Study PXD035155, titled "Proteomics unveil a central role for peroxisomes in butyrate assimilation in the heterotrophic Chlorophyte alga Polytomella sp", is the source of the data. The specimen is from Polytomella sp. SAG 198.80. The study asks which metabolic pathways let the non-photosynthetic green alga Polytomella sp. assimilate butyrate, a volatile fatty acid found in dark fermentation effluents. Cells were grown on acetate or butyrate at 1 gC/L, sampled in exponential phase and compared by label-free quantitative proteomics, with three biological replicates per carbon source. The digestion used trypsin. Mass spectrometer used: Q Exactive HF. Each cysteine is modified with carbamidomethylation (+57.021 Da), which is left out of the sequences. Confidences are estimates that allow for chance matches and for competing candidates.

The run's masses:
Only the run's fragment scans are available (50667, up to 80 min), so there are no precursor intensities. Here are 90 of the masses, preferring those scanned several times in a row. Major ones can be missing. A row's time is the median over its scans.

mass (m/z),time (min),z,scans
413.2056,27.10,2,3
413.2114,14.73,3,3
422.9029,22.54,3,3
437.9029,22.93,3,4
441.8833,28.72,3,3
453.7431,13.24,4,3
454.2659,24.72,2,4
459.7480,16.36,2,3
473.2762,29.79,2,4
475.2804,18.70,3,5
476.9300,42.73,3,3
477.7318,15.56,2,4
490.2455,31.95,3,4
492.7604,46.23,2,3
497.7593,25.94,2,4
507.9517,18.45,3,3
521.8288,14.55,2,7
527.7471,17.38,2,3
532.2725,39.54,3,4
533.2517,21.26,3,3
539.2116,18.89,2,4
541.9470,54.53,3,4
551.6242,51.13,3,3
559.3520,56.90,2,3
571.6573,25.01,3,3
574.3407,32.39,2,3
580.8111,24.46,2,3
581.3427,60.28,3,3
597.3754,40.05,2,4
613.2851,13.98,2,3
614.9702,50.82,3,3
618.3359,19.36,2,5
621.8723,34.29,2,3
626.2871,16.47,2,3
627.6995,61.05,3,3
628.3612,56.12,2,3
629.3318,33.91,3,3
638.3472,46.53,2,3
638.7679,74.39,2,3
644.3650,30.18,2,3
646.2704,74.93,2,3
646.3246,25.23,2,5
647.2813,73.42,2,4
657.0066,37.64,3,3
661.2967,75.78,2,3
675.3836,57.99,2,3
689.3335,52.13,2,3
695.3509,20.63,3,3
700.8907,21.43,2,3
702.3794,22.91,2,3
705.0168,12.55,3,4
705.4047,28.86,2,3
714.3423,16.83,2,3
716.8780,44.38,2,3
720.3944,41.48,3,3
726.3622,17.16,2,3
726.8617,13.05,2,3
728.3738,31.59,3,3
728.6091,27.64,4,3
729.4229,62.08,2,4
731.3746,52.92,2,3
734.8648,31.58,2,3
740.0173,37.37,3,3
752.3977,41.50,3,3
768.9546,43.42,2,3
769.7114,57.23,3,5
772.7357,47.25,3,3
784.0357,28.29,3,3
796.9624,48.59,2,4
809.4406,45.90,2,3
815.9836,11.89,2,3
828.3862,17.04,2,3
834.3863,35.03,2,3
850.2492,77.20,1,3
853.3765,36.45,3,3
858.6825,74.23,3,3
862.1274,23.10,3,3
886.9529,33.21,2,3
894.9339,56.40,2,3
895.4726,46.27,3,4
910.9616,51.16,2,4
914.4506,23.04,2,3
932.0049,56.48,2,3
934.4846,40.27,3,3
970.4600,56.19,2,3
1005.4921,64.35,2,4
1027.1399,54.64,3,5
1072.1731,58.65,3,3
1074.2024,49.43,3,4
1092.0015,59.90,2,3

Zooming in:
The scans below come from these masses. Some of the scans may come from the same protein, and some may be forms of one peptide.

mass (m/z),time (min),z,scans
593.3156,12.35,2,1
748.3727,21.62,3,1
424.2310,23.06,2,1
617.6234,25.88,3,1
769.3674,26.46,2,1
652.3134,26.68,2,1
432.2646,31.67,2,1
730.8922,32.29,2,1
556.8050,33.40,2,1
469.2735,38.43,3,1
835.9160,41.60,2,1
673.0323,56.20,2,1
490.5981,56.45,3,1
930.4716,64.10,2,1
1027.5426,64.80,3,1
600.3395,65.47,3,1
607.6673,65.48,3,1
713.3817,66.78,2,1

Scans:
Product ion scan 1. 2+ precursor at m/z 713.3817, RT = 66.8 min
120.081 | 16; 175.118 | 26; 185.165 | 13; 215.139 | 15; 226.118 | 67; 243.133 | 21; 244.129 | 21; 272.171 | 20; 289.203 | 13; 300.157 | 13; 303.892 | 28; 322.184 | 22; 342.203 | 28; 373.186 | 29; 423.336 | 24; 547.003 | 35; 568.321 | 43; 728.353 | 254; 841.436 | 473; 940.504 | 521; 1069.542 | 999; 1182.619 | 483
Ions assigned: 120.08 -> imm. F, 175.12 -> y1, 215.14 -> int. LE-CO, 226.12 -> b3-H2O, 243.13 -> int. LE, 244.13 -> b3, 322.18 -> y2, 342.20 -> int. VLE, 373.19 -> int. VLC, 568.32 -> y4, 728.35 -> y5, 841.44 -> y6, 940.50 -> y7, 1069.54 -> y8, 1182.62 -> y9
Match: GSVLEVLCVFFR
Estimated confidence: secure
Also possible: none
From: W2 domain-containing protein (PPAR00522_LOCUS14831, A0A7S0V4U6, Polytomella parva)

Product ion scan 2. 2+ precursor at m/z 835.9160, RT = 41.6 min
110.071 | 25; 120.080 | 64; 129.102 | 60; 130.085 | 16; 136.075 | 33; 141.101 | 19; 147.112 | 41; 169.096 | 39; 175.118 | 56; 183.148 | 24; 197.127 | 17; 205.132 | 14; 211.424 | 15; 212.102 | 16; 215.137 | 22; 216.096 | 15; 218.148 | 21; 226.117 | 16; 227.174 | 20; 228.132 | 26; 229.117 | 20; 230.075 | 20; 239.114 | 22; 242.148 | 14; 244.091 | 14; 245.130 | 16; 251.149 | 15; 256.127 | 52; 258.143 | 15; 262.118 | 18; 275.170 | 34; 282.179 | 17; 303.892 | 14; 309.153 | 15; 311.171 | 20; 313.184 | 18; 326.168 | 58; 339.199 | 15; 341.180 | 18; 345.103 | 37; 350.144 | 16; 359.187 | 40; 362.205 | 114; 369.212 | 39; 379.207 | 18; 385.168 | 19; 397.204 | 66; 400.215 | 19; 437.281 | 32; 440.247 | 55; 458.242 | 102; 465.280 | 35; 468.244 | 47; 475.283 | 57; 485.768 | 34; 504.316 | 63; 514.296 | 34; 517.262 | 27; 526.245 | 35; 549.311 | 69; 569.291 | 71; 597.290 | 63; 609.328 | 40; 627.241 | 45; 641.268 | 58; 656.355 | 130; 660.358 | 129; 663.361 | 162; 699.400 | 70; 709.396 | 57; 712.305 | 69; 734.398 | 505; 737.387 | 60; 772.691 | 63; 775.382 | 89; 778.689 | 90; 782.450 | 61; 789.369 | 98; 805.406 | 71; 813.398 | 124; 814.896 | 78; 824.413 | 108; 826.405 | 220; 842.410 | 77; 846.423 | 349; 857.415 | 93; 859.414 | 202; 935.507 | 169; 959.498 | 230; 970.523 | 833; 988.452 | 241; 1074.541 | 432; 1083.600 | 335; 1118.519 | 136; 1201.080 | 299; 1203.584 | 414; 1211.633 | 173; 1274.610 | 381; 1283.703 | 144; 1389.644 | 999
Ions assigned: 141.10 -> a2, 169.10 -> b2, 175.12 -> y1, 282.18 -> b3, 326.17 -> int. PID, 369.21 -> a4, 397.20 -> b4, 440.25 -> a5, 468.24 -> b5, 526.25 -> int. PIDAE, 569.29 -> a6, 597.29 -> b6, 660.36 -> y6, 712.31 -> b7, 775.38 -> y7, 846.42 -> y8, 959.50 -> y9, 1074.54 -> y10, 1203.58 -> y11, 1274.61 -> y12, 1389.64 -> y13
Match: APIDAEDIADLTEAAR
Estimated confidence: secure
Also possible: none
From: Uncharacterized protein (PPAR00522_LOCUS19595, A0A7S0VJ78, Polytomella parva)

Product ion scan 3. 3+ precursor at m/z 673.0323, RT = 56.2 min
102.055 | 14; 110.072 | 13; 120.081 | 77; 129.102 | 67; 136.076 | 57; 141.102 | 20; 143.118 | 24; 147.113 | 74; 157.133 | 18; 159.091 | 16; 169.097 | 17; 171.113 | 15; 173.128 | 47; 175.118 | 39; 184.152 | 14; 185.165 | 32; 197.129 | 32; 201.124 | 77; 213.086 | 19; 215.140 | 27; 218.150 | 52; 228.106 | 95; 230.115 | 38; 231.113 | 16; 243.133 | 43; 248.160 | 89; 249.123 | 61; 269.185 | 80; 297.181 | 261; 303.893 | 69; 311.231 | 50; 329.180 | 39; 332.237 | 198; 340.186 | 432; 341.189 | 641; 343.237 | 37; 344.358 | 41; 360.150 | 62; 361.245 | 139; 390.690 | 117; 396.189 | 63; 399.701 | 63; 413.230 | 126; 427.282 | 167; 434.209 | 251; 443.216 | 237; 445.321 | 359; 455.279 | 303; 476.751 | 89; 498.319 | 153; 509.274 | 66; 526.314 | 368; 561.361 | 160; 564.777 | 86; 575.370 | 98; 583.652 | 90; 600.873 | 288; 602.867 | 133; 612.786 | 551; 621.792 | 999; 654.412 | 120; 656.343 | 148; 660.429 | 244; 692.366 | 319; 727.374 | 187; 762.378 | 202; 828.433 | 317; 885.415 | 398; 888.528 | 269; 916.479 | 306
Ions assigned: 102.06 -> a1, 110.07 -> imm. H, 120.08 -> imm. F, 129.10 -> y1-H2O, 147.11 -> y1, 248.16 -> y2, 249.12 -> a2, 343.24 -> y3-H2O, 361.25 -> y3, 390.69 -> b6-H2O^2, 399.70 -> b6^2, 434.21 -> b7-H2O^2, 443.22 -> b7^2, 561.36 -> y5, 612.79 -> b10-H2O^2, 621.79 -> b10^2, 660.43 -> y6, 762.38 -> b13-H2O^2, 885.42 -> b7
Match: EFLRHDSLEDLVSILTK isolated at M+2
Estimated confidence: secure
Also possible: none
From: W2 domain-containing protein (PPAR00522_LOCUS14831, A0A7S0V4U6, Polytomella parva)

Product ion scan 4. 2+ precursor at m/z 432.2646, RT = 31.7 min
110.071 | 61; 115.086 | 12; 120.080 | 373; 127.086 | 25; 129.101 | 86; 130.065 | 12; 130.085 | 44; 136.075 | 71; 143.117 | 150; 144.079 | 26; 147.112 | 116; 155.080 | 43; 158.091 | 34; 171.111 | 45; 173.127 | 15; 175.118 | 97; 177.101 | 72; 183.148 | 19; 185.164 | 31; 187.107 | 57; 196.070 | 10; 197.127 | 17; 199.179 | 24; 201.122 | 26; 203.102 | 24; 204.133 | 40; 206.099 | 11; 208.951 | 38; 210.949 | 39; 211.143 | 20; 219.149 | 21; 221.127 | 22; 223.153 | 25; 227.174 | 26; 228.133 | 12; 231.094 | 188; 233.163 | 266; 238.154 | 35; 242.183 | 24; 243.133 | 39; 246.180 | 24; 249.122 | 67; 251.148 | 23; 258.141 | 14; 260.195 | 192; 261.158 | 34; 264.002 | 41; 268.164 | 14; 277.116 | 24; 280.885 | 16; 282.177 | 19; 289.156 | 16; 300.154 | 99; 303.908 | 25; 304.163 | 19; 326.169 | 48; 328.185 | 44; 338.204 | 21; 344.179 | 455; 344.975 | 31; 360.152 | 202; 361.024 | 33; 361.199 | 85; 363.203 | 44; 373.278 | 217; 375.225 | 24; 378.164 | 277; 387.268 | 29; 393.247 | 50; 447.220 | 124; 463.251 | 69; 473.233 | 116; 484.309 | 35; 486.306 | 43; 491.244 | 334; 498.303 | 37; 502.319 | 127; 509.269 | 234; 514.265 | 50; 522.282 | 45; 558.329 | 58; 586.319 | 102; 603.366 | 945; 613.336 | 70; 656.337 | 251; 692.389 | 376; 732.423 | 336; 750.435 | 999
Ions assigned: 120.08 -> imm. F, 129.10 -> y1-H2O, 130.09 -> y1-NH3, 147.11 -> y1, 199.18 -> int. LL-CO, 203.10 -> int. TE-CO, 221.13 -> int. FT-CO, 227.17 -> int. LL, 231.09 -> int. TE, 233.16 -> a2, 242.18 -> y2-H2O, 243.13 -> int. EL, 249.12 -> int. FT, 260.20 -> y2, 261.16 -> b2, 326.17 -> int. TEL-H2O, 344.18 -> int. TEL, 360.15 -> int. FTE-H2O, 373.28 -> y3, 378.16 -> int. FTE, 463.25 -> a4, 473.23 -> b4-H2O, 484.31 -> y4-H2O, 491.24 -> b4, 502.32 -> y4, 586.32 -> b5-H2O, 603.37 -> y5, 732.42 -> y6-H2O, 750.44 -> y6
Match: IFTELLK
Estimated confidence: secure
Also possible: none
From: W2 domain-containing protein (PPAR00522_LOCUS14831, A0A7S0V4U6, Polytomella parva)

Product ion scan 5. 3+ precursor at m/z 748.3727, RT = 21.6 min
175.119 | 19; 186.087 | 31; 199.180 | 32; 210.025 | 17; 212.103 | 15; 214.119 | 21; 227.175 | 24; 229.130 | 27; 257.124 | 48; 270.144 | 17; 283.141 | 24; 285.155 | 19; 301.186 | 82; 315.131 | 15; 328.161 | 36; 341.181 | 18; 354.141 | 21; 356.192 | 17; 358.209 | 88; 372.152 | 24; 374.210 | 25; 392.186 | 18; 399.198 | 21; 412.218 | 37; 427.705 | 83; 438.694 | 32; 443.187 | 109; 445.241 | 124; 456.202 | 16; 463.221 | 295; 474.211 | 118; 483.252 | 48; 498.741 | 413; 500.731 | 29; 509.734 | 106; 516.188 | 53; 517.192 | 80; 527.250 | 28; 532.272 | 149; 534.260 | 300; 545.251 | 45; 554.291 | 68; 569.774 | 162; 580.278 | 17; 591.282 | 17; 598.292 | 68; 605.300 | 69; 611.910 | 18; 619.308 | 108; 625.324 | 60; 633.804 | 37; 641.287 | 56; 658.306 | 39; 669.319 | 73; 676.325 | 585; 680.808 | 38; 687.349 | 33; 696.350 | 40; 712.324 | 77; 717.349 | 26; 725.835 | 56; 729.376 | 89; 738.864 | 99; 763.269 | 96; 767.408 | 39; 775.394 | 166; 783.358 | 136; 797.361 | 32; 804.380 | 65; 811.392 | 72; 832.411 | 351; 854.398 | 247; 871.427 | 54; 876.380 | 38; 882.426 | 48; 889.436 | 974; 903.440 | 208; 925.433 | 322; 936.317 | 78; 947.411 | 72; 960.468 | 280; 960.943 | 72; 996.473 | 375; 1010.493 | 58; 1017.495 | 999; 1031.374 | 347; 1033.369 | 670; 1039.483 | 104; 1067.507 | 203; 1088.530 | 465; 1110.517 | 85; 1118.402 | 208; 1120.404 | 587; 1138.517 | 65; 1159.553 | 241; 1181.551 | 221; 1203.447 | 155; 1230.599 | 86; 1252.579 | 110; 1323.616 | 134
Ions assigned: -
Match: no confident match

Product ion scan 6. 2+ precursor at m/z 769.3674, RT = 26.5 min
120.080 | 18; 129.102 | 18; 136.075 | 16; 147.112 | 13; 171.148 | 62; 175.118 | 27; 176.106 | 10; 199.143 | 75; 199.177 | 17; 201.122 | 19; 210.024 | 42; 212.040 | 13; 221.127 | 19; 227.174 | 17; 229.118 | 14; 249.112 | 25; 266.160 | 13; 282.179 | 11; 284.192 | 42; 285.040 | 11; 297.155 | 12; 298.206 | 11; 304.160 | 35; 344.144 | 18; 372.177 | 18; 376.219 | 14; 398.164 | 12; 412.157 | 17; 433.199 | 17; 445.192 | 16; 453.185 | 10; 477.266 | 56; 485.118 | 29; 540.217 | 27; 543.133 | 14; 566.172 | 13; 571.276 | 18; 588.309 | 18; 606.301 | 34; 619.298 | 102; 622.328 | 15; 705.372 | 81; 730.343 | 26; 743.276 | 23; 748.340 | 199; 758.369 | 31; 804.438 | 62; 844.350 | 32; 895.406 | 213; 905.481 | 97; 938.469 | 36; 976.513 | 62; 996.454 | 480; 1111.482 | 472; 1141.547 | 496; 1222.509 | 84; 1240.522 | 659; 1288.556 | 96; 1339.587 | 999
Ions assigned: 120.08 -> imm. F, 171.15 -> a2, 175.12 -> y1, 199.14 -> b2, 201.12 -> int. VE-CO, 229.12 -> int. VE, 298.21 -> b3, 304.16 -> y2, 344.14 -> int. VED, 433.20 -> y3, 445.19 -> int. VEDT, 619.30 -> y5, 748.34 -> y6, 895.41 -> y7, 996.45 -> y8, 1111.48 -> y9, 1222.51 -> y10-H2O, 1240.52 -> y10, 1339.59 -> y11
Match: VVVEDTFESVEER
Estimated confidence: secure
Also possible: none
From: Uncharacterized protein (PPAR00522_LOCUS12672, A0A7S0V0C3, Polytomella parva)

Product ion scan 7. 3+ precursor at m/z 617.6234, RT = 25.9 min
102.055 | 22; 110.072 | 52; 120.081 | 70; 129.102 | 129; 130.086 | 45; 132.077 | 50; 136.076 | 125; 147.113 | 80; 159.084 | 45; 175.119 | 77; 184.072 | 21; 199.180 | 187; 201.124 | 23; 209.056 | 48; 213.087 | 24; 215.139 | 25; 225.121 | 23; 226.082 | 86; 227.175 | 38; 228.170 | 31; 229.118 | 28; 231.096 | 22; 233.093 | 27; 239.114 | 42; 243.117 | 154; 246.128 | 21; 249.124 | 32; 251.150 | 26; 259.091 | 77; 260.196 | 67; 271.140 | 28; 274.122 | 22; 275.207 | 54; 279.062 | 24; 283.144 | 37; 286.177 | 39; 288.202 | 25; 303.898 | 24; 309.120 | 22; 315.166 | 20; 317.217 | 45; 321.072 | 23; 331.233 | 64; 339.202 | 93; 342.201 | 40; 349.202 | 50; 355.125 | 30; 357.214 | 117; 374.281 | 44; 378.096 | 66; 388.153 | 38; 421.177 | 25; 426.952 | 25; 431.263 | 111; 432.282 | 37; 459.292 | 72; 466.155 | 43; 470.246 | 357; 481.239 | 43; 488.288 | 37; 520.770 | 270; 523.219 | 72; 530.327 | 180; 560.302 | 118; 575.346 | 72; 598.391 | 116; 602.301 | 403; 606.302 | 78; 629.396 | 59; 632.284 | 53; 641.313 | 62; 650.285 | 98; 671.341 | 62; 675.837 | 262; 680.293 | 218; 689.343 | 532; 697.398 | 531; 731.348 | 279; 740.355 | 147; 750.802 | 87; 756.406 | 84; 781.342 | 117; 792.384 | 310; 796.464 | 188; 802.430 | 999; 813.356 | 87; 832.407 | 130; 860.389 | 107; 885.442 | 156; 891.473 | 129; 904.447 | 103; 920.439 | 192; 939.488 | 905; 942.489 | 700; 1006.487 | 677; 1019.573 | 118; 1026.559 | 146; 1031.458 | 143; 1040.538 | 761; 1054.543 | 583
Ions assigned: 102.06 -> imm. E, 110.07 -> imm. H, 120.08 -> imm. F, 129.10 -> y1-H2O, 130.09 -> y1-NH3, 136.08 -> imm. Y, 147.11 -> y1, 226.08 -> b2-NH3, 231.10 -> int. EE-CO, 239.11 -> int. TH, 251.15 -> int. HL, 259.09 -> int. EE, 260.20 -> y2, 317.22 -> y3, 355.13 -> b3-NH3, 431.26 -> y4, 470.25 -> y8^2, 481.24 -> int. THLE, 520.77 -> y9^2, 560.30 -> y5, 602.30 -> y10^2, 671.34 -> y6-H2O, 675.84 -> y11^2, 689.34 -> y6, 731.35 -> y12-H2O^2, 740.36 -> y12^2, 802.43 -> y7, 860.39 -> y14-NH3^2, 939.49 -> y8, 1040.54 -> y9
Match: NQEEFYTHLEENGLK
Estimated confidence: secure
Also possible: none
From: W2 domain-containing protein (PPAR00522_LOCUS14831, A0A7S0V4U6, Polytomella parva)

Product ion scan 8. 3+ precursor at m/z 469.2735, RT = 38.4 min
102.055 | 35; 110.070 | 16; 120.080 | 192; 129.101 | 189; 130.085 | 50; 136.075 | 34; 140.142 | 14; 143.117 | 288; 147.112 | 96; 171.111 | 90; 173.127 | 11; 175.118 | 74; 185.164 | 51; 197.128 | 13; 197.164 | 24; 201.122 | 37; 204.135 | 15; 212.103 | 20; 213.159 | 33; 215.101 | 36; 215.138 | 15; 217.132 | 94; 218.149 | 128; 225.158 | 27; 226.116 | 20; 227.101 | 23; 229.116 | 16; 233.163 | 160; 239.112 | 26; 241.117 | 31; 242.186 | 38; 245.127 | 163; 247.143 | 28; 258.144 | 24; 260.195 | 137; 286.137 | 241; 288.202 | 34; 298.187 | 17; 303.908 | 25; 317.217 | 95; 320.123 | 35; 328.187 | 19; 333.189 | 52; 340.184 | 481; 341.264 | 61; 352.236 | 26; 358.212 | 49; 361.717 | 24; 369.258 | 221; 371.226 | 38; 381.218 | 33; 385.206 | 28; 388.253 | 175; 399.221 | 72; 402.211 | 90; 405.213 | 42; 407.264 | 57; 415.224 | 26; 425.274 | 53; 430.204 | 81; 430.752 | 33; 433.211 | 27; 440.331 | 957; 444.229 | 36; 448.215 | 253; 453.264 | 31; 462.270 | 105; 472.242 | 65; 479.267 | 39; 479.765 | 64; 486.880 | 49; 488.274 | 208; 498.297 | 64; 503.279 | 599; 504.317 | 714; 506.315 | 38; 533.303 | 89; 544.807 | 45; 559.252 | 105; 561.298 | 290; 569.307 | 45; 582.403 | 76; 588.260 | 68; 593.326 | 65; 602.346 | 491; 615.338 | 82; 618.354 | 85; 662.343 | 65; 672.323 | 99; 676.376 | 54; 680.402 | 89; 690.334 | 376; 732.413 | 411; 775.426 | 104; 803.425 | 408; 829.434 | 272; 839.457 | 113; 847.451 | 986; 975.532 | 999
Ions assigned: 102.06 -> imm. E, 120.08 -> imm. F, 129.10 -> y1-H2O, 130.09 -> y1-NH3, 143.12 -> a2, 147.11 -> y1, 171.11 -> b2, 204.14 -> y3^2, 242.19 -> y2-H2O, 260.20 -> y2, 358.21 -> int. PFI, 407.26 -> y3, 415.22 -> y7-H2O^2, 479.27 -> y8-H2O^2, 479.77 -> y8-NH3^2, 488.27 -> y8^2, 504.32 -> y4, 615.34 -> y5-H2O, 618.35 -> y10^2, 732.41 -> y6, 829.43 -> y7-H2O, 847.45 -> y7, 975.53 -> y8
Match: AVFLKDVEPFIK
Estimated confidence: secure
Also possible: none
From: W2 domain-containing protein (PPAR00522_LOCUS14831, A0A7S0V4U6, Polytomella parva)
Probably co-isolated: KGFDLELVDAVAK/3 at m/z 468.93, with 218.15 -> y2, 317.22 -> y3, 333.19 -> b3, 388.25 -> y4, 448.22 -> b4, 503.28 -> y5, 561.30 -> b5, 602.35 -> y6, 803.43 -> b7

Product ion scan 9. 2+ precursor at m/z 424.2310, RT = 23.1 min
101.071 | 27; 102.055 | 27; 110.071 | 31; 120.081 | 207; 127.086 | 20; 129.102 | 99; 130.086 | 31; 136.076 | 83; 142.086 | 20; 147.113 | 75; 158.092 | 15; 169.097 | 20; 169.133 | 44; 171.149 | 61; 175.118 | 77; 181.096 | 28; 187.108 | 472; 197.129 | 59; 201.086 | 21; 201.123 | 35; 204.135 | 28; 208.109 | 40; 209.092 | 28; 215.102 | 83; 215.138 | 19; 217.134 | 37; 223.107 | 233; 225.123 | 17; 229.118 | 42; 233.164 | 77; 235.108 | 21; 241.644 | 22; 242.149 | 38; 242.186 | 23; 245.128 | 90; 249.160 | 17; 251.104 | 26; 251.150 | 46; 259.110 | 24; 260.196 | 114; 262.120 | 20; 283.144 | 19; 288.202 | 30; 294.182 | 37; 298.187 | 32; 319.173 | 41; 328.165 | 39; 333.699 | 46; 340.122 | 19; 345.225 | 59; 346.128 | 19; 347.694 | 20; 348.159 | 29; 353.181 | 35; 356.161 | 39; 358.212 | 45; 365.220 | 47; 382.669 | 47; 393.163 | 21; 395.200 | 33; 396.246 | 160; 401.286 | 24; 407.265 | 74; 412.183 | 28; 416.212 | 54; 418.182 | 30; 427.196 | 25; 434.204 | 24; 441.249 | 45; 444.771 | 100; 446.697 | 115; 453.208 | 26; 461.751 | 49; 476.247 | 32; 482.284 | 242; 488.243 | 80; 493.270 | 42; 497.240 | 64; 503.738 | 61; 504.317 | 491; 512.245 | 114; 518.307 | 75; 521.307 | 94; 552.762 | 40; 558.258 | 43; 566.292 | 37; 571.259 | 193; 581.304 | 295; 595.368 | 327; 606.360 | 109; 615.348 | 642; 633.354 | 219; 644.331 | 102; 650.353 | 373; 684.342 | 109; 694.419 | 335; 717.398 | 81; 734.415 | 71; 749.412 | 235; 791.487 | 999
Relative to scan 8, the neutral mass is about 558.35 Da lighter. The peaks in common include scan 8's y1, y2, y3 and y4.
Ions assigned: 102.06 -> imm. E, 120.08 -> imm. F, 129.10 -> y1-H2O, 130.09 -> y1-NH3, 147.11 -> y1, 187.11 -> a2, 215.10 -> b2, 242.19 -> y2-H2O, 260.20 -> y2, 358.21 -> int. PFI, 407.27 -> y3, 504.32 -> y4, 615.35 -> y5-H2O, 633.35 -> y5
Match: DVEPFIK
Estimated confidence: probable
Also possible: none
From: W2 domain-containing protein (PPAR00522_LOCUS14831, A0A7S0V4U6, Polytomella parva)
Probably co-isolated: SYQPPVIHLGR/3 at m/z 422.90, with 175.12 -> y1, 251.10 -> b2, 345.23 -> y3, 482.28 -> y4, 595.37 -> y5, 791.49 -> y7

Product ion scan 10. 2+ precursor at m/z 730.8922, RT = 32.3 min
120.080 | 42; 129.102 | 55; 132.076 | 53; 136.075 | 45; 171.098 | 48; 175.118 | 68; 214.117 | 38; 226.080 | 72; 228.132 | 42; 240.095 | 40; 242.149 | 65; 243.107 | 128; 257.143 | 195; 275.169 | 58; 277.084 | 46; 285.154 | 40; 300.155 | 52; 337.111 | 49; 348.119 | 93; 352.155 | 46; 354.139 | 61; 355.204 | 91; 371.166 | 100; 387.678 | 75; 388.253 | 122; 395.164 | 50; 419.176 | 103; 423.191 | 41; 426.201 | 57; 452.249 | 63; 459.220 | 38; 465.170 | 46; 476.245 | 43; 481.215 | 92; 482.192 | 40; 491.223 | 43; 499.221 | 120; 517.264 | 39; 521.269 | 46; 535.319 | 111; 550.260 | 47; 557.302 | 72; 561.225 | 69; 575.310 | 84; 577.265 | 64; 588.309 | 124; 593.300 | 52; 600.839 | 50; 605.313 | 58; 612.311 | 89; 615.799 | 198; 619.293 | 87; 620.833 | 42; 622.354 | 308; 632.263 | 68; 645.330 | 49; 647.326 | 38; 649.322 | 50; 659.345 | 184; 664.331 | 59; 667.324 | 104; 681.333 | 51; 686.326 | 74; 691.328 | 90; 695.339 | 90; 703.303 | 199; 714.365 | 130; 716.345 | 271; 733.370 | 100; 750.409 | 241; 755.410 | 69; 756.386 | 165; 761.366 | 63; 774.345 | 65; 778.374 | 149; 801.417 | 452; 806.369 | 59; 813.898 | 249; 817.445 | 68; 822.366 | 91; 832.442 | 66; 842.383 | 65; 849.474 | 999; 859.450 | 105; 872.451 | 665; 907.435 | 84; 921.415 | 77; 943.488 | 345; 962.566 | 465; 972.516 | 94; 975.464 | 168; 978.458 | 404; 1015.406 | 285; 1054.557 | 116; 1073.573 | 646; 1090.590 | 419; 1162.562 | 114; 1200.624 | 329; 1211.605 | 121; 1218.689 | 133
Ions assigned: 120.08 -> imm. F, 129.10 -> y1-H2O, 226.08 -> b2-NH3, 243.11 -> b2, 275.17 -> y2, 354.14 -> b3-NH3, 371.17 -> b3, 388.25 -> y3, 476.25 -> int. QSFL, 481.22 -> b4-H2O, 482.19 -> b4-NH3, 499.22 -> b4, 535.32 -> y4, 600.84 -> y10-H2O^2, 612.31 -> b5, 622.35 -> y5, 750.41 -> y6, 832.44 -> y7-NH3, 849.47 -> y7, 962.57 -> y8, 1218.69 -> y10
Match: NQQQIVQSFLQK
Estimated confidence: secure
Also possible: none
From: W2 domain-containing protein (PPAR00522_LOCUS14831, A0A7S0V4U6, Polytomella parva)

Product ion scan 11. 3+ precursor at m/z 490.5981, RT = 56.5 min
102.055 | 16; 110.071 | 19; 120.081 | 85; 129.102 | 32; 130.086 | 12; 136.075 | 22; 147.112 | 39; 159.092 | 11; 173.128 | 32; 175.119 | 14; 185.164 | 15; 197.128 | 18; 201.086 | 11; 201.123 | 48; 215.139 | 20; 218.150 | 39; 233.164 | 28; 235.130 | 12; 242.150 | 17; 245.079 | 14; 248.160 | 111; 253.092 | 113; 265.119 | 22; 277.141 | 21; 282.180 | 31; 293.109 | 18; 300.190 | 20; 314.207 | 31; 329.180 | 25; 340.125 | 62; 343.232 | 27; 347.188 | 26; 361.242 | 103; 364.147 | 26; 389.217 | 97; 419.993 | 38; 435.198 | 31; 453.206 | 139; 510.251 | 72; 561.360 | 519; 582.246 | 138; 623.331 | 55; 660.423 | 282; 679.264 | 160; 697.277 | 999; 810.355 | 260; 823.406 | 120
Ions assigned: 102.06 -> imm. E, 110.07 -> imm. H, 129.10 -> y1-H2O, 130.09 -> y1-NH3, 147.11 -> y1, 173.13 -> int. SL-CO, 197.13 -> int. LT-H2O, 201.12 -> int. SL, 215.14 -> int. LT, 248.16 -> y2, 253.09 -> b2, 282.18 -> int. LVS-H2O, 300.19 -> int. LVS, 314.21 -> int. SIL, 340.13 -> b3, 343.23 -> y3-H2O, 361.24 -> y3, 435.20 -> b4-H2O, 453.21 -> b4, 561.36 -> y5, 582.25 -> b5, 660.42 -> y6, 679.26 -> b6-H2O, 697.28 -> b6, 810.36 -> b7
Match: HDSLEDLVSILTK
Estimated confidence: secure
Also possible: none
From: W2 domain-containing protein (PPAR00522_LOCUS14831, A0A7S0V4U6, Polytomella parva)

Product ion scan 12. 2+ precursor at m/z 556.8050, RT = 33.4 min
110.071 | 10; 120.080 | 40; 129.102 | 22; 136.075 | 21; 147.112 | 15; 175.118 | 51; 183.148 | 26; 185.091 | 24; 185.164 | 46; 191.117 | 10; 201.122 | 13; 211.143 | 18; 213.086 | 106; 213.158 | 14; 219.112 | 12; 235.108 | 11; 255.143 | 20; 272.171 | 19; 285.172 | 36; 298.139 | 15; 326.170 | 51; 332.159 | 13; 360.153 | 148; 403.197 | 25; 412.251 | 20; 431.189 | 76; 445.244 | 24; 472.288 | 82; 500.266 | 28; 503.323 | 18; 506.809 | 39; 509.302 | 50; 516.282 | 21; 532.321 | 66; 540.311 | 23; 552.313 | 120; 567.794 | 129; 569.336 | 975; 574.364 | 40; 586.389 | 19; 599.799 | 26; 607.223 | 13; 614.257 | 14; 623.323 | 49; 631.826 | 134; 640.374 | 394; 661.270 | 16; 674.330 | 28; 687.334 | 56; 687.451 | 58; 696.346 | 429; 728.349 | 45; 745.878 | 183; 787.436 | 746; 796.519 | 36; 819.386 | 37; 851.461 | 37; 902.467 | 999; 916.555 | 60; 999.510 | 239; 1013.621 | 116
Ions assigned: 120.08 -> imm. F, 175.12 -> y1, 183.15 -> a2, 185.09 -> int. PS, 191.12 -> int. FA-CO, 201.12 -> int. SI, 211.14 -> b2, 213.09 -> int. PD, 219.11 -> int. FA, 285.17 -> y5^2, 326.17 -> b3, 360.15 -> int. PDF, 431.19 -> int. PDFA, 472.29 -> y4, 500.27 -> y9^2, 552.31 -> y5-NH3, 569.34 -> y5, 640.37 -> y6, 787.44 -> y7, 902.47 -> y8, 999.51 -> y9
Match: LPDFAPPSIR
Estimated confidence: secure
Also possible: none
From: W2 domain-containing protein (PPAR00522_LOCUS14831, A0A7S0V4U6, Polytomella parva)

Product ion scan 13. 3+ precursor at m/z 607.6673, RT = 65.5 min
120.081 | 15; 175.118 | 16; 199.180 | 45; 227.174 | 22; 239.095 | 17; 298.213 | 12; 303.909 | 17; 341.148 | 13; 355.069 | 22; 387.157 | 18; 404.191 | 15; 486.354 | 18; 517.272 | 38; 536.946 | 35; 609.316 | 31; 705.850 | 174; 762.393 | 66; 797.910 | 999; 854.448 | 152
Ions assigned: 120.08 -> imm. F, 175.12 -> y1, 199.18 -> a2, 227.17 -> b2, 298.21 -> b3, 387.16 -> y3-NH3, 404.19 -> y3, 517.27 -> y4, 705.85 -> y12^2, 762.39 -> y13^2, 797.91 -> y14^2, 854.45 -> y15^2
Match: IIALPENIFSALLNDR with a sodium ion in place of a proton (+21.982 Da); the site is not settled
Estimated confidence: uncertain
Also possible: none
From: W2 domain-containing protein (PPAR00522_LOCUS14831, A0A7S0V4U6, Polytomella parva), if the peptide is right

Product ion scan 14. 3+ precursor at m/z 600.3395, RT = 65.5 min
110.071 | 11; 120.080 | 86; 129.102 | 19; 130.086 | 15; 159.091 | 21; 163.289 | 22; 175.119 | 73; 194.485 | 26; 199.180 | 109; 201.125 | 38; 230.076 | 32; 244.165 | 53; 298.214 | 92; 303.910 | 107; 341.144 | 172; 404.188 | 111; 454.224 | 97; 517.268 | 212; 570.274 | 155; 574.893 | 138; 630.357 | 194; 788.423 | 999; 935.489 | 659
Ions assigned: 120.08 -> imm. F, 175.12 -> y1, 199.18 -> a2, 230.08 -> int. ND, 298.21 -> b3, 341.14 -> int. PEN, 404.19 -> y3, 517.27 -> y4, 630.36 -> y5, 788.42 -> y7, 935.49 -> y8
Match: IIALPENIFSALLNDR
Estimated confidence: probable
Also possible: none
From: W2 domain-containing protein (PPAR00522_LOCUS14831, A0A7S0V4U6, Polytomella parva)

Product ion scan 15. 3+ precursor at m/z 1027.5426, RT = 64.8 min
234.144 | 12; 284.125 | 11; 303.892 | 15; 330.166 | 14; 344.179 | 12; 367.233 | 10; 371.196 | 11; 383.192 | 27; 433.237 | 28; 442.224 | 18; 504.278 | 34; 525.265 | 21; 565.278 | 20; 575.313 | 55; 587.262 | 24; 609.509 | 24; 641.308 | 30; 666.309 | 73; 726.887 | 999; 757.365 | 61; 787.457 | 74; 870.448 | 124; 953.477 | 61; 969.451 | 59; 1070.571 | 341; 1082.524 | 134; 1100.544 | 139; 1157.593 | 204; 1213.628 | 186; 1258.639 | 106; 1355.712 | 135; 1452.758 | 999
Ions assigned: 234.14 -> y2, 284.13 -> int. PAD, 330.17 -> int. SEL, 344.18 -> int. LTE, 383.19 -> int. PPTS, 433.24 -> y4, 504.28 -> y5, 575.31 -> y6, 726.89 -> y15^2, 757.37 -> b7, 787.46 -> y8, 870.45 -> b8, 953.48 -> b9-H2O, 1070.57 -> y11, 1082.52 -> b10-H2O, 1100.54 -> b10, 1213.63 -> b11, 1355.71 -> y14, 1452.76 -> y15
Match: VSELQEALTELIVSDPPTSPADVLAAAQSK isolated at M+1
Estimated confidence: probable
Also possible: none
From: W2 domain-containing protein (PPAR00522_LOCUS14831, A0A7S0V4U6, Polytomella parva)

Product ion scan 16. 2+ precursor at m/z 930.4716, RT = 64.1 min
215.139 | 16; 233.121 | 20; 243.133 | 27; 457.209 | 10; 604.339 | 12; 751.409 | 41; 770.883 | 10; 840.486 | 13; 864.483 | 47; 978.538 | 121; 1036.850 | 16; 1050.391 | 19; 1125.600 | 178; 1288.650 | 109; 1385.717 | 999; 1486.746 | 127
Ions assigned: 215.14 -> a2, 243.13 -> b2, 457.21 -> b4-H2O, 604.34 -> y5, 751.41 -> y6, 864.48 -> y7, 978.54 -> y8, 1125.60 -> y9, 1288.65 -> y10, 1385.72 -> y11, 1486.75 -> y12
Match: ELMTPYFNLFQSLTR
Estimated confidence: secure
Also possible: none
From: W2 domain-containing protein (PPAR00522_LOCUS14831, A0A7S0V4U6, Polytomella parva)

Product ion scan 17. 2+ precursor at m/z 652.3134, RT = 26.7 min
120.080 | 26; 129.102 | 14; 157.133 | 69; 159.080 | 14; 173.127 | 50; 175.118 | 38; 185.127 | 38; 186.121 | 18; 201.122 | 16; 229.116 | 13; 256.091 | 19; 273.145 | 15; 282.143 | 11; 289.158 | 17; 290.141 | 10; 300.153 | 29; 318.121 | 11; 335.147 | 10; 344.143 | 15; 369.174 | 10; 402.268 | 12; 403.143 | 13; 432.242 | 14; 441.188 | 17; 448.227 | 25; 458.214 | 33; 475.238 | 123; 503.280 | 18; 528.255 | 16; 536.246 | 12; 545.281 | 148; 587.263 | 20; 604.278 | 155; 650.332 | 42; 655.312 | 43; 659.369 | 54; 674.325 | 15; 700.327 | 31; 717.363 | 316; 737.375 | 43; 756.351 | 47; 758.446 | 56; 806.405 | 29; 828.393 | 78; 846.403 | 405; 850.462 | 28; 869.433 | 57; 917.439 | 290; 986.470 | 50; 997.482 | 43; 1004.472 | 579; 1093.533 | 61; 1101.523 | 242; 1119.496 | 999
Ions assigned: 157.13 -> a2, 175.12 -> y1, 185.13 -> b2, 201.12 -> int. LD-CO, 229.12 -> int. LD, 282.14 -> b3-H2O, 289.16 -> y2, 300.15 -> b3, 369.17 -> b4-H2O, 403.14 -> int. DSAE, 458.21 -> y3-NH3, 475.24 -> y3, 587.26 -> b6, 604.28 -> y4, 717.36 -> y5, 828.39 -> y6-H2O, 846.40 -> y6, 917.44 -> y7, 986.47 -> y8-H2O, 1004.47 -> y8, 1119.50 -> y9
Match: ALDSAELEWNR
Estimated confidence: secure
Also possible: none
From: W2 domain-containing protein (PPAR00522_LOCUS14831, A0A7S0V4U6, Polytomella parva)

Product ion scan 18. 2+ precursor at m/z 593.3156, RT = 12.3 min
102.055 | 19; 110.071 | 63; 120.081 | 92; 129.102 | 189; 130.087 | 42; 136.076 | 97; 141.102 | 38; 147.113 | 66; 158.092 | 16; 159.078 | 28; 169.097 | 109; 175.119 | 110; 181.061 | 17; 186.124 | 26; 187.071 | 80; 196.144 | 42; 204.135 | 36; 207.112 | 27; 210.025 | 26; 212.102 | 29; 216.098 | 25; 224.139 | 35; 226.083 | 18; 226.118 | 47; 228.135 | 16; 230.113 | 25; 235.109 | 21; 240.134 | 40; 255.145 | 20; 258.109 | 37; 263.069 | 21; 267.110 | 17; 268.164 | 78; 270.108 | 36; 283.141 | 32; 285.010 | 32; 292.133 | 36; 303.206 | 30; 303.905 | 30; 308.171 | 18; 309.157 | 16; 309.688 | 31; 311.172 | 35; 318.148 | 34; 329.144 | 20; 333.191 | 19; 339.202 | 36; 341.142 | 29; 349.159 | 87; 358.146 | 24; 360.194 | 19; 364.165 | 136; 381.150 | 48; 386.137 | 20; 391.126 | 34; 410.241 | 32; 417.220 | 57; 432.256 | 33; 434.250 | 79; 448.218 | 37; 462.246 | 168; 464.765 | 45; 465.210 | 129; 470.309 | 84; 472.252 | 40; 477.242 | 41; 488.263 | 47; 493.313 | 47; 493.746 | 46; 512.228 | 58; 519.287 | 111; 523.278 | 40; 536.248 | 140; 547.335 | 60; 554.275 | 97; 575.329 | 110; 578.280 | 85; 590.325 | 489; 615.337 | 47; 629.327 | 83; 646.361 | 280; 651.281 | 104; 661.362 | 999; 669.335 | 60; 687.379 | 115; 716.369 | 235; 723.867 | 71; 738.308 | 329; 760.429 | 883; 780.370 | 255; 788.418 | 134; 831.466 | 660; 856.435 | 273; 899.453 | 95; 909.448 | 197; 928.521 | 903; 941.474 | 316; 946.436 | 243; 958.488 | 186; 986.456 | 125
Ions assigned: 102.06 -> imm. E, 141.10 -> int. AP-CO, 158.09 -> y1-NH3, 159.08 -> a2, 169.10 -> int. AP, 175.12 -> y1, 187.07 -> b2, 230.11 -> a3, 240.13 -> int. APA, 258.11 -> b3, 268.16 -> int. PAV, 339.20 -> int. APAV, 410.24 -> int. PAVAA, 432.26 -> y4, 464.77 -> y10^2, 519.29 -> y5, 590.33 -> y6, 661.36 -> y7, 760.43 -> y8, 831.47 -> y9, 928.52 -> y10
Match: GEAPAVAASASVR
Estimated confidence: secure
Also possible: none
From: W2 domain-containing protein (PPAR00522_LOCUS14831, A0A7S0V4U6, Polytomella parva)

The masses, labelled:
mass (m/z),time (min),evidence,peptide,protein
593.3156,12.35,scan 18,GEAPAVAASASVR,W2 domain-containing protein (A0A7S0V4U6)
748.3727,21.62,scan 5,not assigned,-
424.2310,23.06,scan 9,DVEPFIK,W2 domain-containing protein (A0A7S0V4U6)
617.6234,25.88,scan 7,NQEEFYTHLEENGLK,W2 domain-containing protein (A0A7S0V4U6)
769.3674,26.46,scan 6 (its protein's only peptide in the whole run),VVVEDTFESVEER,Uncharacterized protein (A0A7S0V0C3) (rests on one peptide)
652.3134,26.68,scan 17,ALDSAELEWNR,W2 domain-containing protein (A0A7S0V4U6)
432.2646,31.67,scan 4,IFTELLK,W2 domain-containing protein (A0A7S0V4U6)
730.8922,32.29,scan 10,NQQQIVQSFLQK,W2 domain-containing protein (A0A7S0V4U6)
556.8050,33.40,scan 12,LPDFAPPSIR,W2 domain-containing protein (A0A7S0V4U6)
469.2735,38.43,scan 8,AVFLKDVEPFIK,W2 domain-containing protein (A0A7S0V4U6)
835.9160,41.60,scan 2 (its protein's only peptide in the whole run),APIDAEDIADLTEAAR,Uncharacterized protein (A0A7S0VJ78) (rests on one peptide)
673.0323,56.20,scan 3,EFLRHDSLEDLVSILTK isolated at M+2,W2 domain-containing protein (A0A7S0V4U6)
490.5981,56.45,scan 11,HDSLEDLVSILTK,W2 domain-containing protein (A0A7S0V4U6)
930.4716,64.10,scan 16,ELMTPYFNLFQSLTR,W2 domain-containing protein (A0A7S0V4U6)
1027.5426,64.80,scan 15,VSELQEALTELIVSDPPTSPADVLAAAQSK isolated at M+1,W2 domain-containing protein (A0A7S0V4U6)
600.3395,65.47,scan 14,IIALPENIFSALLNDR,W2 domain-containing protein (A0A7S0V4U6)
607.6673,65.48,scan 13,IIALPENIFSALLNDR with a sodium ion in place of a proton (+21.982 Da) (unlocalised) (only a guess),"W2 domain-containing protein (A0A7S0V4U6), if the peptide is right"
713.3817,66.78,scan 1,GSVLEVLCVFFR,W2 domain-containing protein (A0A7S0V4U6)

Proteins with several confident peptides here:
- Scans 1, 3, 4, 7, 8, 9, 10, 11, 12, 14, 15, 16, 17 and 18: 14 peptides of W2 domain-containing protein (PPAR00522_LOCUS14831, A0A7S0V4U6, Polytomella parva). These scans cover residues 61-71, 127-154, 197-212, 217-245, 252-276, 291-320, 349-360, 398-404 and 431-442 of its 455 residues. Scan 13 may belong here too.